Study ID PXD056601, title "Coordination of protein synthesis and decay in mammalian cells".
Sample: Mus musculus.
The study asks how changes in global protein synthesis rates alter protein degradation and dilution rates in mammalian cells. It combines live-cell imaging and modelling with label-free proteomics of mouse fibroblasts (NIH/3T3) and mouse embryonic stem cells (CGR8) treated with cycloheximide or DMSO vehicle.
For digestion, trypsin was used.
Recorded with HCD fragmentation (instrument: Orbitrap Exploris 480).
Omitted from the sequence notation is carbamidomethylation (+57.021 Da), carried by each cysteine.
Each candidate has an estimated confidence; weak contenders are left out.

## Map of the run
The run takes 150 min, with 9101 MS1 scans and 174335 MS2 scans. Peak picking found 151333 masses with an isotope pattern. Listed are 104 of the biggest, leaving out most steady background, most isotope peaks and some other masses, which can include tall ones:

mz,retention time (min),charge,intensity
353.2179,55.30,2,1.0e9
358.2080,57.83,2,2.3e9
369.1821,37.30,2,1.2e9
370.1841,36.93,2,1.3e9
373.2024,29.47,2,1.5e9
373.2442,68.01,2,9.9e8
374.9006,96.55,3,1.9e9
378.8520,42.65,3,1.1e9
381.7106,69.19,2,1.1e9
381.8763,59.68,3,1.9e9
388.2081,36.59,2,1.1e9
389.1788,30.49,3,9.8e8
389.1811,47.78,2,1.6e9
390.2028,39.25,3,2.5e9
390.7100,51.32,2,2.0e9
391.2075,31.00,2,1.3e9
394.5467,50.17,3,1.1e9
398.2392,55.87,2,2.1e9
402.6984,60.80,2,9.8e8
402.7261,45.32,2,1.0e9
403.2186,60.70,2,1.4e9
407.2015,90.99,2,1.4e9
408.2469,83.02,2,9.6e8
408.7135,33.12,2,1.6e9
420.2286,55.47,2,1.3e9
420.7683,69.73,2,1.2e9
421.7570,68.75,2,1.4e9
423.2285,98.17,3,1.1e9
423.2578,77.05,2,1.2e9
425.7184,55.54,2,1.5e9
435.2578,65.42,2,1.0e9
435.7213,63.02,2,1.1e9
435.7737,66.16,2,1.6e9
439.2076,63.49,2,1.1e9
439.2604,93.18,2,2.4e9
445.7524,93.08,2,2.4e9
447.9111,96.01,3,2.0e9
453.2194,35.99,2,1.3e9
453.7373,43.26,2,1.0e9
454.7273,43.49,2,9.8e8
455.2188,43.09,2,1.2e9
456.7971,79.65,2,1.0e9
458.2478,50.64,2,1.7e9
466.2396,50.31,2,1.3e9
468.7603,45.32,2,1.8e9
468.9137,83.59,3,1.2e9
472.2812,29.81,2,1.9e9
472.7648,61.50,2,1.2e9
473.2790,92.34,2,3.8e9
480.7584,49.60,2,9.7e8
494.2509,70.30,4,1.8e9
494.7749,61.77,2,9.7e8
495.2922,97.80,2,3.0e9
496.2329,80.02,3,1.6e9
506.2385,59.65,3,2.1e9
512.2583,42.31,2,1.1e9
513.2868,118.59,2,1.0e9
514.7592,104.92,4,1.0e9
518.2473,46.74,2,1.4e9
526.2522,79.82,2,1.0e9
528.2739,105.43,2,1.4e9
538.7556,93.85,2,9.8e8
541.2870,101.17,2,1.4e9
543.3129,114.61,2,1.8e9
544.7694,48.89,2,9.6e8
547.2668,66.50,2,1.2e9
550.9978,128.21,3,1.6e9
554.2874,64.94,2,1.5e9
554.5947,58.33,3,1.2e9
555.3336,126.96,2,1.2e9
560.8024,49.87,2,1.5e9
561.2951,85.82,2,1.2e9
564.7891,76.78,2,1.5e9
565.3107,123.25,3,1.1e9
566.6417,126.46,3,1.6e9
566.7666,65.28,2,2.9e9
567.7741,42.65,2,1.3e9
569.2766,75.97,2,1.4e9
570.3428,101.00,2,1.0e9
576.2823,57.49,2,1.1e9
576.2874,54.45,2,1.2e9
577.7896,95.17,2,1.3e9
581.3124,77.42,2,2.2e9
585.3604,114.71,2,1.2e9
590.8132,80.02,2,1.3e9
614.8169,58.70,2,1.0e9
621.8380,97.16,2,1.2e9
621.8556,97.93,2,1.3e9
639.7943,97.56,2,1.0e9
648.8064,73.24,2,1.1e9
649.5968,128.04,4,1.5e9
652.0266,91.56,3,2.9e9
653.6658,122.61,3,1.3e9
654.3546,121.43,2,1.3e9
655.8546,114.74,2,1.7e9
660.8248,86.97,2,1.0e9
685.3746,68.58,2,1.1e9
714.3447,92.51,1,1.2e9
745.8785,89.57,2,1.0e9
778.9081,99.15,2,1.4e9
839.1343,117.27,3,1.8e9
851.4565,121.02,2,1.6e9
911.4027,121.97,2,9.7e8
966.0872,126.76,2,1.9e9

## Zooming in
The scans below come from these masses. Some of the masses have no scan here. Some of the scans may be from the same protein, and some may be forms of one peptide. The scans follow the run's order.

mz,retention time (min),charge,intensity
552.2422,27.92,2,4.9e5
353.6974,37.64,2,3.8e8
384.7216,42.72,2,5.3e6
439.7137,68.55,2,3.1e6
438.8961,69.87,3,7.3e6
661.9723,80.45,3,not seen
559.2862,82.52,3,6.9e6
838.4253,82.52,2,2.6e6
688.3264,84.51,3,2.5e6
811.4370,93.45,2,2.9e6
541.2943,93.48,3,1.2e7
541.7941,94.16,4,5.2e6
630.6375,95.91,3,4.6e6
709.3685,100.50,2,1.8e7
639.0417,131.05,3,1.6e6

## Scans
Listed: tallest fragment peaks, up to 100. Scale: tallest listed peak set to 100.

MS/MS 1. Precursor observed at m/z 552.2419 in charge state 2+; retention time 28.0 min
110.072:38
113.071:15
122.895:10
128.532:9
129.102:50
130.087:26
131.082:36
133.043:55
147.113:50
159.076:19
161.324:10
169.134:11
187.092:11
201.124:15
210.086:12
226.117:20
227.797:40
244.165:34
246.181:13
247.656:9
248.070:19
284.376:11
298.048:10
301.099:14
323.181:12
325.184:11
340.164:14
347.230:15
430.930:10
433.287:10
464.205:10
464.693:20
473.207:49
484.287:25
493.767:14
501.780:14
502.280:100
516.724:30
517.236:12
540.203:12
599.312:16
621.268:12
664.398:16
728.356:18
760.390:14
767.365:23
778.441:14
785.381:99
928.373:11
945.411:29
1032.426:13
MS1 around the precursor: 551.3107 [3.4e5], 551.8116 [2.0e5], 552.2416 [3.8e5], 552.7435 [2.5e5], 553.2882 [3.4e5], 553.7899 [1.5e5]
What each peak is: imm H 110.07 | y1-H2O 129.10 | y1-NH3 130.09 | a2 131.08 | imm C(cam) 133.04 | y1 147.11 | b2 159.08 | internal-TV 201.12 | y2 246.18 | internal-SC 248.07 | b3-H2O 301.10 | y3 347.23 | y8-H2O²⁺ 464.21 | y8-NH3²⁺ 464.69 | y8²⁺ 473.21 | y4 484.29 | y9²⁺ 516.72 | y5 599.31 | y6 728.36 | y7-H2O 767.37 | y7 785.38 | y8-NH3 928.37 | y8 945.41 | y9 1032.43
Sequences that fit:
* ASCGEDHTVK (very strong, 99%)

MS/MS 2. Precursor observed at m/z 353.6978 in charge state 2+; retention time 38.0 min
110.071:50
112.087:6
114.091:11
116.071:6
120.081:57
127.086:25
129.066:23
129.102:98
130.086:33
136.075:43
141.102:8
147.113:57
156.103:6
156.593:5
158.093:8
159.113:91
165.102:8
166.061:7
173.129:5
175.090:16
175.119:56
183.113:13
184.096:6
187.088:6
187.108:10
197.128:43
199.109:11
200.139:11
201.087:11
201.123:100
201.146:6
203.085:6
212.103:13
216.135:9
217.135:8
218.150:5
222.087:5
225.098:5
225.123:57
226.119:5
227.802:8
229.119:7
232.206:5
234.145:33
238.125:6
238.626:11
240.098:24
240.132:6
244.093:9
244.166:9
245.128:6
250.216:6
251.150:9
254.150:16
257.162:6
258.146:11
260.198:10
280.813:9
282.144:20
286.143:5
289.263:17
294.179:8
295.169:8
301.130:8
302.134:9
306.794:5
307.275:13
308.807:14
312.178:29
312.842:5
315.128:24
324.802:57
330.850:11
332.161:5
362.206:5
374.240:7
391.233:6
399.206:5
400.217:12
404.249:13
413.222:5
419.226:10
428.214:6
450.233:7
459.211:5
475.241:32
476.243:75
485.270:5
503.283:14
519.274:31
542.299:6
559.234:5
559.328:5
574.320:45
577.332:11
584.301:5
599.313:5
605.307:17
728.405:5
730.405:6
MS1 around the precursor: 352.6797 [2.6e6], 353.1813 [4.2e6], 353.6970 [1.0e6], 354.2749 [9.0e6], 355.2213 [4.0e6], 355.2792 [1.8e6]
What each peak is: no assignments
Sequences that fit: no reliable match

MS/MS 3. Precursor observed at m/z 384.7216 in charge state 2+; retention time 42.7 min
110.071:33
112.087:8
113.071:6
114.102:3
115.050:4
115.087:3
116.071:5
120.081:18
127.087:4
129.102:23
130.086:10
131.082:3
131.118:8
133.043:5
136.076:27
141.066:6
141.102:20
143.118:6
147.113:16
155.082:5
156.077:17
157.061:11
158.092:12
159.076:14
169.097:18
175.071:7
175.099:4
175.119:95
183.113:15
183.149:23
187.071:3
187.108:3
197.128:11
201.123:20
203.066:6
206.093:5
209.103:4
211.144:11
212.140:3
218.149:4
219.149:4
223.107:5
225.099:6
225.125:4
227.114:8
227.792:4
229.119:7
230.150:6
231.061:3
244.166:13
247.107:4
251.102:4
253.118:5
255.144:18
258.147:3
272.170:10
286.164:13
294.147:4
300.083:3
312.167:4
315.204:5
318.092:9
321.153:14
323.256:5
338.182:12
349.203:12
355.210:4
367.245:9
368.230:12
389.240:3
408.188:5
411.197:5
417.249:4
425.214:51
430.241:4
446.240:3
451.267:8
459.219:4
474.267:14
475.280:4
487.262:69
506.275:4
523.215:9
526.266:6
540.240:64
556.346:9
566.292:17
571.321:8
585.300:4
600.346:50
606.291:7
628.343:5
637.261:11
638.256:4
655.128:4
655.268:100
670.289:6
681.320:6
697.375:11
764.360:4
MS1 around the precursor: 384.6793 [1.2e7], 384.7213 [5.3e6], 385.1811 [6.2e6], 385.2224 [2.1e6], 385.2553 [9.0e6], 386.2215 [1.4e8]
What each peak is: imm R-NH3 112.09 | a2 141.10 | y1-NH3 158.09 | b2 169.10 | y1 175.12 | y2-NH3 255.14 | y2 272.17 | y7²⁺ 349.20 | y4 430.24 | y5 487.26 | y6 600.35
Sequences that fit:
* APLGASPR (very strong, 99%)

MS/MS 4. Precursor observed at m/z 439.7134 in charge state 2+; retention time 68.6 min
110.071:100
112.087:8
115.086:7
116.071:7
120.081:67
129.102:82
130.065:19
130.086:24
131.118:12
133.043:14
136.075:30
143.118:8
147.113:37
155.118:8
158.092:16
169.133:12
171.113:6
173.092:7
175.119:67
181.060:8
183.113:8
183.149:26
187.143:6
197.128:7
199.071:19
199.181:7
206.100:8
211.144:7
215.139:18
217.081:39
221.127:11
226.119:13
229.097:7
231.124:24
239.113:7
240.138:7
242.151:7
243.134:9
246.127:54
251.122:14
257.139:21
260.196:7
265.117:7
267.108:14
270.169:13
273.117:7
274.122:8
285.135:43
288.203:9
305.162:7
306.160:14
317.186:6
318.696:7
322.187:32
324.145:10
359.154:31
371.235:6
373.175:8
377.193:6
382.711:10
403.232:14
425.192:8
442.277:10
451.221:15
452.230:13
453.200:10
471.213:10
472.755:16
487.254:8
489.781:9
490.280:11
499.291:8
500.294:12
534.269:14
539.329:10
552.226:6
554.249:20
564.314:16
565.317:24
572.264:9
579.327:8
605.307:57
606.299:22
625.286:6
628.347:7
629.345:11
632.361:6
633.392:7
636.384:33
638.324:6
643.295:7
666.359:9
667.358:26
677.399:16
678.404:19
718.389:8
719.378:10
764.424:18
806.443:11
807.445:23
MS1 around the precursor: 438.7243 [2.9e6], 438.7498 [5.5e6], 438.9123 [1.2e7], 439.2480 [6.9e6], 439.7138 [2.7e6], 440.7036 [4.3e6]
What each peak is: imm R-NH3 112.09 | a1 133.04 | y1-NH3 158.09 | y1 175.12 | a2 246.13 | y2-NH3 273.12 | b2 274.12 | y3 403.23 | y4 534.27 | y5 605.31 | y6 718.39
Sequences that fit:
* CLAMIDR (very strong, 99%)

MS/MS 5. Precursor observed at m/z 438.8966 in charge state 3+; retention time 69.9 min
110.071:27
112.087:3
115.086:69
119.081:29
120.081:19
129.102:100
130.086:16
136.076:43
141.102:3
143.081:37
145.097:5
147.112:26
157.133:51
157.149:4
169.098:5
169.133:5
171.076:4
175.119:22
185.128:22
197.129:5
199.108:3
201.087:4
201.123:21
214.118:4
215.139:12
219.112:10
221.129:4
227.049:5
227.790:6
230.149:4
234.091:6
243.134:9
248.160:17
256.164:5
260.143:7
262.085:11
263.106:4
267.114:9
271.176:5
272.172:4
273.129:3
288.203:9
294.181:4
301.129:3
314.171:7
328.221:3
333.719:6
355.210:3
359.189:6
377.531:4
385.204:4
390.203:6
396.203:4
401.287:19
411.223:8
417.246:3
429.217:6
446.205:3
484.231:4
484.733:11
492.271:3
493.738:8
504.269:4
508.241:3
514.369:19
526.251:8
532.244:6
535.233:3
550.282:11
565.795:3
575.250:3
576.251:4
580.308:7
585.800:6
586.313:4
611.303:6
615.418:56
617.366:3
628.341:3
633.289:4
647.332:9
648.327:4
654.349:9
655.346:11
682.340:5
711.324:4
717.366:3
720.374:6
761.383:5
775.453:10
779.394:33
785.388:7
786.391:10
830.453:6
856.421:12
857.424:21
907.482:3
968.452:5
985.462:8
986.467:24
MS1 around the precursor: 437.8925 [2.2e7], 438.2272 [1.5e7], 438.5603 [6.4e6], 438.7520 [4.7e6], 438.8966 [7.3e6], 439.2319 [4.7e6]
What each peak is: imm F 120.08 | y1-H2O 129.10 | y1-NH3 130.09 | imm Y 136.08 | y1 147.11 | y2-H2O 230.15 | y2 248.16 | y3-H2O 359.19 | y7²⁺ 390.20 | y5 611.30 | y6 682.34 | y7-H2O 761.38 | y7 779.39 | y8 907.48
Sequences that fit:
* LYMKPASFETK (very strong, 99%)
Likely co-fragmented peptide: AAALEAMKDYTK (3+), giving b2 143.08 | b3 214.12 | y3 411.22 | y4 526.25 | y5 654.35 | y6 785.39 | y7 856.42 | y8 985.46

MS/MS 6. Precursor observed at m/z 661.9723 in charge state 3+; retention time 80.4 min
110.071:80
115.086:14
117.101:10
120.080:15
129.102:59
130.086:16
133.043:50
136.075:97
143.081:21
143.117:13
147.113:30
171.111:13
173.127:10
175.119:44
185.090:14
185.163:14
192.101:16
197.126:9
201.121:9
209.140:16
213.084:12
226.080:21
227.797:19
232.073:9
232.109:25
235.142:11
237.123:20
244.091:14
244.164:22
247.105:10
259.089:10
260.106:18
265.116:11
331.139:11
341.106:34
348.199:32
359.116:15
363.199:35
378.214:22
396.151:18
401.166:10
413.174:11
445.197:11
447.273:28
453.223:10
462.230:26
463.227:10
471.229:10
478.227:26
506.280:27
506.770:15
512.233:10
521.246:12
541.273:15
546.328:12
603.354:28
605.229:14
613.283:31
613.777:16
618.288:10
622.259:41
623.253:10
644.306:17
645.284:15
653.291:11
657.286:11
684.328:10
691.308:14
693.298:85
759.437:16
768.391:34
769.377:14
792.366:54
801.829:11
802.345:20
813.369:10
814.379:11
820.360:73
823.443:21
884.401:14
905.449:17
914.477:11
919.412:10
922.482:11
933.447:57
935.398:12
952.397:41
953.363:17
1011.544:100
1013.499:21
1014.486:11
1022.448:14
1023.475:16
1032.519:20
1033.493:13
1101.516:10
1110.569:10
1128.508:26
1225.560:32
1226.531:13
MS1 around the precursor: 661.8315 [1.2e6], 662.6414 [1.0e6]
What each peak is: imm H 110.07 | y1-H2O 129.10 | y1-NH3 130.09 | imm C(cam) 133.04 | imm Y 136.08 | y1 147.11 | y4-NH3 445.20 | b4-H2O 453.22 | y4 462.23 | b4 471.23 | y5-NH3 605.23 | y5 622.26 | y6 693.30 | y7 792.37 | b7-H2O 802.35 | b7 820.36 | a8 905.45 | b16²⁺ 919.41 | b8 933.45 | y8 952.40 | b9 1032.52
Sequences that fit:
* LYGHGYEIVCVACNNSK (very strong, 99%)

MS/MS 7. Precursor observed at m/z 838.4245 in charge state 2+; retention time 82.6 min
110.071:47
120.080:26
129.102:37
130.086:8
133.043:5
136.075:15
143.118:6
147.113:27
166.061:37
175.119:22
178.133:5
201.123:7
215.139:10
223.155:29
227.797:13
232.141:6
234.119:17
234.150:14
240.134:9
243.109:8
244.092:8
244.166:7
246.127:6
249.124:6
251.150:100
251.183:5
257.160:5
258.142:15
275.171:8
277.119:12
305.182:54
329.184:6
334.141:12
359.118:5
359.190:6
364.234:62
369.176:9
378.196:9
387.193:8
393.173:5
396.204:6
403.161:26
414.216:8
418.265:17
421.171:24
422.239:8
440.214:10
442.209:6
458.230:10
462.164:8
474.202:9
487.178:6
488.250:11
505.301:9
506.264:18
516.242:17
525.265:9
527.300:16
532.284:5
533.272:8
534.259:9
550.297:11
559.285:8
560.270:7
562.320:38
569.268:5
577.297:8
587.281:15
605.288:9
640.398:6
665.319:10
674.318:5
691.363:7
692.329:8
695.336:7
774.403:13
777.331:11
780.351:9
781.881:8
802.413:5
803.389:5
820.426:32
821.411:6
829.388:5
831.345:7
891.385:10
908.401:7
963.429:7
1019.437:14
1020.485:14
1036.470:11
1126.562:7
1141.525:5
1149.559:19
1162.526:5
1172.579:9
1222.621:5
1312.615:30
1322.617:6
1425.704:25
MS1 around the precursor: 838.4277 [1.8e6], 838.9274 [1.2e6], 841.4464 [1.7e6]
What each peak is: imm H 110.07 | imm F 120.08 | y1-H2O 129.10 | y1-NH3 130.09 | imm Y 136.08 | y1 147.11 | a2 223.16 | internal-QD 244.09 | b2 251.15 | y2-H2O 257.16 | y2-NH3 258.14 | y2 275.17 | internal-QDD 359.12 | b3 364.23 | internal-HLY 414.22 | y3 422.24 | internal-QQDD 487.18 | b8²⁺ 506.26 | b4 527.30 | y4-H2O 532.28 | y4-NH3 533.27 | y4 550.30 | y5 665.32 | y6 780.35 | y12²⁺ 781.88 | y7-NH3 891.39 | y7 908.40 | y8-NH3 1019.44 | y8 1036.47 | b9 1126.56 | y9 1149.56 | y10 1312.62 | y11 1425.70
Sequences that fit:
* IHLYIQQDDQFQK (very strong, 99%)

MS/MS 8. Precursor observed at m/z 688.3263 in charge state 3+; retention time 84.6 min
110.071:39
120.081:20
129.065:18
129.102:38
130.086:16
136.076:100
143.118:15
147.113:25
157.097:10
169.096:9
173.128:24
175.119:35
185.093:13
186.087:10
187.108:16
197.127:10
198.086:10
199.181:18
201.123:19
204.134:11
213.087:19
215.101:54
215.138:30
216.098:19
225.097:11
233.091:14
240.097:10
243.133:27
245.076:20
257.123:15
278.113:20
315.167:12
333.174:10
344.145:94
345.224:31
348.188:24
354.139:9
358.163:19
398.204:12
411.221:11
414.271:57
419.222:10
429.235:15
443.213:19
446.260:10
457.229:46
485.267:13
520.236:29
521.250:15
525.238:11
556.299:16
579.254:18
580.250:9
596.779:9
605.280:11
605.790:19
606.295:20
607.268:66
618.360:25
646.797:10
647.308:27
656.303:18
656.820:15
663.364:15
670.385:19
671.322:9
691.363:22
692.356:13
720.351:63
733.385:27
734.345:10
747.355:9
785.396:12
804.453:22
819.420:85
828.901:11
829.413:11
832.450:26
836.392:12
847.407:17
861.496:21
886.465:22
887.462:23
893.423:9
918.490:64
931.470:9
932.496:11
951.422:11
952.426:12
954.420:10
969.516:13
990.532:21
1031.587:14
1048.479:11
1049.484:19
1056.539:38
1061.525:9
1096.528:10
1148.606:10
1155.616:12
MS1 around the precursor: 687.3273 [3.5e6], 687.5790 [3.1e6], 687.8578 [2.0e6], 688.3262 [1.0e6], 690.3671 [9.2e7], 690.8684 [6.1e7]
What each peak is: imm H 110.07 | imm Y 136.08 | y1 175.12 | b2 278.11 | y9²⁺ 485.27 | b11-H2O²⁺ 607.27 | y6 618.36 | y13²⁺ 663.36 | y7 733.39 | y15²⁺ 785.40 | y16²⁺ 828.90 | y8 832.45 | y17²⁺ 893.42 | y9 969.52 | y10 1056.54 | y11 1155.62
Sequences that fit:
* YNESEDGLVSHVDGSVISR (very strong, 99%)

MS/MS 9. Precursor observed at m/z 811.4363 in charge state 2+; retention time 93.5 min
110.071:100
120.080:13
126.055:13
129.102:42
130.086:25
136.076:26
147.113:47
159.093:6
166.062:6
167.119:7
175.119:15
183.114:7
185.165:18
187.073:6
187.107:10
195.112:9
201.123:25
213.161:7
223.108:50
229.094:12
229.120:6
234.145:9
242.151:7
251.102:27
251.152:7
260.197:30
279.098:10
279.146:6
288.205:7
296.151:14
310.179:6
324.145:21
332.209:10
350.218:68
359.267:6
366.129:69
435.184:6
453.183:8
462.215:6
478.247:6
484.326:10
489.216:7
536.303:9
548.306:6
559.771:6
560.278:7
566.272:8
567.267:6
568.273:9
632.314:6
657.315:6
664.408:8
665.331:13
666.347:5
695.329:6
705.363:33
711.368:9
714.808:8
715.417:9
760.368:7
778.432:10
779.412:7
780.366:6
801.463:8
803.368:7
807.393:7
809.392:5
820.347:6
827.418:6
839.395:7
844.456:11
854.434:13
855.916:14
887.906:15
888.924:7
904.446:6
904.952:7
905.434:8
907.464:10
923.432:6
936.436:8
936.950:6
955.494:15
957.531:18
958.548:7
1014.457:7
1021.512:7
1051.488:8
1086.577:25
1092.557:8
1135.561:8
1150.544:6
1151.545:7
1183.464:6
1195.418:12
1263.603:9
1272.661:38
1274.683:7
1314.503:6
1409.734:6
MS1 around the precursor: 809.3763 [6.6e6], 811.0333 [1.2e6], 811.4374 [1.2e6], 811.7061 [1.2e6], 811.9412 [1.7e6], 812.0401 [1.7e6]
What each peak is: imm H 110.07 | y1-H2O 129.10 | y1-NH3 130.09 | y1 147.11 | imm W 159.09 | a2 185.17 | b2 213.16 | internal-NN 229.09 | internal-IH 251.15 | y2 260.20 | internal-HW-CO 296.15 | internal-HW 324.15 | b3-H2O 332.21 | b3 350.22 | y3 359.27 | b4 536.30 | b9-NH3²⁺ 559.77 | b9-NH3²⁺ M+1 560.28 | internal-IHWE 566.27 | b9²⁺ 568.27 | b10²⁺ 632.31 | b5 665.33 | y11²⁺ 705.36 | y6 715.42 | b6 778.43 | y7-NH3 827.42 | y7 844.46 | b7 907.46 | y8 957.53 | b8 1021.51 | y9 1086.58 | b9 1135.56 | b10 1263.60 | y10 1272.66 | y11 1409.73
Sequences that fit:
* VIHWELENNQVLK (very strong, 99%)
Likely co-fragmented peptide: SYDVPPPPM[Oxidation]EPDHPFYSNISK (3+), giving y2 234.15 | b2 251.10 | b3 366.13 | y5 548.31 | y6 711.37 | y8 955.49 | y9 1092.56

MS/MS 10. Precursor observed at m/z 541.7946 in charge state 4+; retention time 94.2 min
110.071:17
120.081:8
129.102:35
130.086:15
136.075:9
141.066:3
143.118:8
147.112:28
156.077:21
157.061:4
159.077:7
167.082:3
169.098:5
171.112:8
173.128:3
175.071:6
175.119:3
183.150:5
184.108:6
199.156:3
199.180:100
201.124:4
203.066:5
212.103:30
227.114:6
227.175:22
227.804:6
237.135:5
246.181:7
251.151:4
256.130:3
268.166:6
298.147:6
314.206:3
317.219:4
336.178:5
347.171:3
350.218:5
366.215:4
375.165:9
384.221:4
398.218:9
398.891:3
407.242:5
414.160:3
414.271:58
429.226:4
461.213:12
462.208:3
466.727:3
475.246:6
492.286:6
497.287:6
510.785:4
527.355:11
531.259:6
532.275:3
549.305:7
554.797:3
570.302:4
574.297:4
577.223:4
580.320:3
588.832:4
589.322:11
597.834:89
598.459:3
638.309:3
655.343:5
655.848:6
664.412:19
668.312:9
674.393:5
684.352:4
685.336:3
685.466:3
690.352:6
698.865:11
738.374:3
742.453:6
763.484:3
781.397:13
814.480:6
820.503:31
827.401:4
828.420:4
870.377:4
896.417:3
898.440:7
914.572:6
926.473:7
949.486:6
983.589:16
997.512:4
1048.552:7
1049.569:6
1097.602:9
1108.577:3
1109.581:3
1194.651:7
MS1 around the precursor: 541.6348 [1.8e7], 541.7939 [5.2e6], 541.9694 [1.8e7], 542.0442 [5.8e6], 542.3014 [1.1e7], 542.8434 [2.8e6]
What each peak is: imm H 110.07 | imm F 120.08 | imm Y 136.08 | y1 156.08 | y2 227.11 | y3 298.15 | y6²⁺ 336.18 | b3 398.22 | y4 461.21 | b4 497.29 | y5 574.30 | b5-H2O 580.32 | b7 827.40 | b8 898.44 | y9 926.47 | b9 997.51
Sequences that fit:
* IFHVTDNAVIKPGTPLYAAH (strong, 90%)

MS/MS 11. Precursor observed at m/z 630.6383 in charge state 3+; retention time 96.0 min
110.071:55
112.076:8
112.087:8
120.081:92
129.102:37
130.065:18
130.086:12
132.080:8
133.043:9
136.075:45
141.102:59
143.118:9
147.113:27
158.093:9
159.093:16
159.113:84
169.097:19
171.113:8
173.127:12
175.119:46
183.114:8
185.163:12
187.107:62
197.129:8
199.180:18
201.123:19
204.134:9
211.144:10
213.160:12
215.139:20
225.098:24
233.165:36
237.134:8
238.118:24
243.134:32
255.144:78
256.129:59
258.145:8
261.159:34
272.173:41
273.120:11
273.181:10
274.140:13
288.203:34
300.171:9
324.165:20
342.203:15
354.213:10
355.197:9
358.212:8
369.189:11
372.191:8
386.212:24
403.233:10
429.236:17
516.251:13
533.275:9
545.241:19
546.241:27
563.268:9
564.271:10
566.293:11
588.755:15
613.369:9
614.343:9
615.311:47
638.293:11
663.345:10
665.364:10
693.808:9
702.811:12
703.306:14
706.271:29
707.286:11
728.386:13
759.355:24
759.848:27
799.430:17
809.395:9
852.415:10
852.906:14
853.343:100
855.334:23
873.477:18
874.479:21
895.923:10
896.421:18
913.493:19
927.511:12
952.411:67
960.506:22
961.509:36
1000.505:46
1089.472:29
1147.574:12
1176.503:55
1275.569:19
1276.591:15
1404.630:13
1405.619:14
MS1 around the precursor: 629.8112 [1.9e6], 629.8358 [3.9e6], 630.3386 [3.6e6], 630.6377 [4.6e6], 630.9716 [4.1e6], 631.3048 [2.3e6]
What each peak is: imm H 110.07 | imm R-NH3 112.09 | imm F 120.08 | imm C(cam) 133.04 | y1-NH3 158.09 | a2 159.11 | b2-H2O 169.10 | y1 175.12 | internal-VL-CO 185.16 | b2 187.11 | internal-VL 213.16 | internal-LE-CO 215.14 | internal-SH 225.10 | internal-HV 237.13 | internal-LE 243.13 | b3-H2O 256.13 | b3 274.14 | internal-VSH 324.17 | internal-VLE 342.20 | b4-H2O 355.20 | y3-NH3 369.19 | y3 386.21 | internal-SVLE 429.24 | y8²⁺ 545.24 | y4 546.24 | y9²⁺ 588.76 | y10²⁺ 638.29 | y11-H2O²⁺ 693.81 | y11²⁺ 702.81 | y11²⁺ M+1 703.31 | y5 706.27 | y12²⁺ 759.36 | y6 853.34 | y15²⁺ 895.92 | y15²⁺ M+1 896.42 | y7 952.41 | y8 1089.47 | y9 1176.50 | y10 1275.57 | y11 1404.63
Sequences that fit:
* VSSVLEVSHVFCCPNR (very strong, 99%)

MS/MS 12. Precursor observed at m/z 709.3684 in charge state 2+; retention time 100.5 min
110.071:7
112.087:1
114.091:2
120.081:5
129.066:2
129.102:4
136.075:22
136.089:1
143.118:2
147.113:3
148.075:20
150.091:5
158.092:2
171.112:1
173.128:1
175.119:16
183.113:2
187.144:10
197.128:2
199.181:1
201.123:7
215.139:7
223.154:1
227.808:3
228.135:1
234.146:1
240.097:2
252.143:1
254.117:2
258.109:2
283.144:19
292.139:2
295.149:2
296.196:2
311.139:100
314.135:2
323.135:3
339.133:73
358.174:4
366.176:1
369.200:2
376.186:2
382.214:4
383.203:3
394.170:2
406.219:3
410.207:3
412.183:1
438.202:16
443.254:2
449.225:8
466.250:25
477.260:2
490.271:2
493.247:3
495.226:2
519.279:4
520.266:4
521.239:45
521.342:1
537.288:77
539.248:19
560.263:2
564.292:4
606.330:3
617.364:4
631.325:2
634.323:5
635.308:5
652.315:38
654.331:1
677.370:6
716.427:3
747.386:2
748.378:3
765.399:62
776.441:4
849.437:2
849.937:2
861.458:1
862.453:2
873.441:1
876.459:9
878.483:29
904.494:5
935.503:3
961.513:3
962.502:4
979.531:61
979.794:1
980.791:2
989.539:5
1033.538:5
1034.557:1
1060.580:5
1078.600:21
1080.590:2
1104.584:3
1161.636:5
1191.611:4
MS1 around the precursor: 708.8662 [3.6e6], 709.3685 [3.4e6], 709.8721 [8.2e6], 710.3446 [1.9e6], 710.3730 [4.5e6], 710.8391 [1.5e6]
What each peak is: no assignments
Sequences that fit: unknown

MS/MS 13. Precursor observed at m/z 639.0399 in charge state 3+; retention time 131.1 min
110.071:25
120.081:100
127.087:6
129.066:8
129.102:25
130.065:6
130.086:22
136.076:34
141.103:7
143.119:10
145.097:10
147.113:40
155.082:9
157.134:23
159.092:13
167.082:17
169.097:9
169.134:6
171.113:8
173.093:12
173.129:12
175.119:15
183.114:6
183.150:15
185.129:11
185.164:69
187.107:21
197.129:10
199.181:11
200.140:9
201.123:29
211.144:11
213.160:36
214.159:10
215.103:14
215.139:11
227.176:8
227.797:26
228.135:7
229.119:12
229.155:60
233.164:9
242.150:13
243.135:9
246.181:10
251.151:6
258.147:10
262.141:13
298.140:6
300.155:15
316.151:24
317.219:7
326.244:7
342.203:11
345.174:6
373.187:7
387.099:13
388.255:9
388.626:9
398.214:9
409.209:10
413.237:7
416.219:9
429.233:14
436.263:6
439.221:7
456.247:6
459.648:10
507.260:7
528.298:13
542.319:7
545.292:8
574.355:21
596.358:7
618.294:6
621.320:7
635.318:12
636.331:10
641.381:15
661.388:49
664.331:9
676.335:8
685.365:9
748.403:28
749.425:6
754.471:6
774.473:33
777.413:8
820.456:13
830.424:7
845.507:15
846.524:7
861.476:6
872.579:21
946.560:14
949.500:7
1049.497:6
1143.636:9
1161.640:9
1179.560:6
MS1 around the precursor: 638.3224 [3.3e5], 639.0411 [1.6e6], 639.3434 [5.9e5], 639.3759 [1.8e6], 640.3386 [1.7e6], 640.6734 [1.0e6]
What each peak is: y1-H2O 129.10 | y1-NH3 130.09 | y1 147.11 | a2 185.16 | b2 213.16 | y2-NH3 229.16 | internal-VAA 242.15 | y2 246.18 | internal-LGS 258.15 | internal-LSD-H2O 298.14 | internal-LSD 316.15 | y3 317.22 | b3 326.24 | internal-DLL 342.20 | internal-SSVA 345.17 | y4 388.26 | internal-LSDL 429.23 | b5 528.30 | y6 574.36 | b6 641.38 | y7 661.39 | b7 754.47 | y8 774.47 | y9 845.51 | y10 946.56 | y13-H2O 1143.64 | y13 1161.64
Sequences that fit:
* LVLSDLLGSATALSSVAAVK (very strong, 99%)

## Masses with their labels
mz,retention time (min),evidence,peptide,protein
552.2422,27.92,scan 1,ASCGEDHTVK,Elp2
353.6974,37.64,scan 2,not assigned,-
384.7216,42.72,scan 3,APLGASPR,Pmvk
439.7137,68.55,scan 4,CLAMIDR,Elp2
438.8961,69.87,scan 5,LYMKPASFETK,Elp2
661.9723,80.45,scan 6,LYGHGYEIVCVACNNSK,Elp2
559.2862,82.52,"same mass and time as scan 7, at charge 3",IHLYIQQDDQFQK,Elp2
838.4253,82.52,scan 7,IHLYIQQDDQFQK,Elp2
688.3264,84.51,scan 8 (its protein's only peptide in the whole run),YNESEDGLVSHVDGSVISR,Nectin3 (rests on one peptide)
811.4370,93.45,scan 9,VIHWELENNQVLK,Elp2
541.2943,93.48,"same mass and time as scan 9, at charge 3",VIHWELENNQVLK,Elp2
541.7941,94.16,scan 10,IFHVTDNAVIKPGTPLYAAH,Mrpl3
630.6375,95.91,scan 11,VSSVLEVSHVFCCPNR,Elp2
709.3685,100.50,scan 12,not assigned,-
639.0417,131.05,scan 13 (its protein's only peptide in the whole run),LVLSDLLGSATALSSVAAVK,Utp14b (rests on one peptide)

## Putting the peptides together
- Scans 1, 4, 5, 6, 7, 9 and 11: 7 peptides of Elongator complex protein 2 (Elp2, Q91WG4). These scans cover residues 2-17, 87-99, 187-199, 238-248, 445-451, 563-579 and 813-822 of its 831 residues.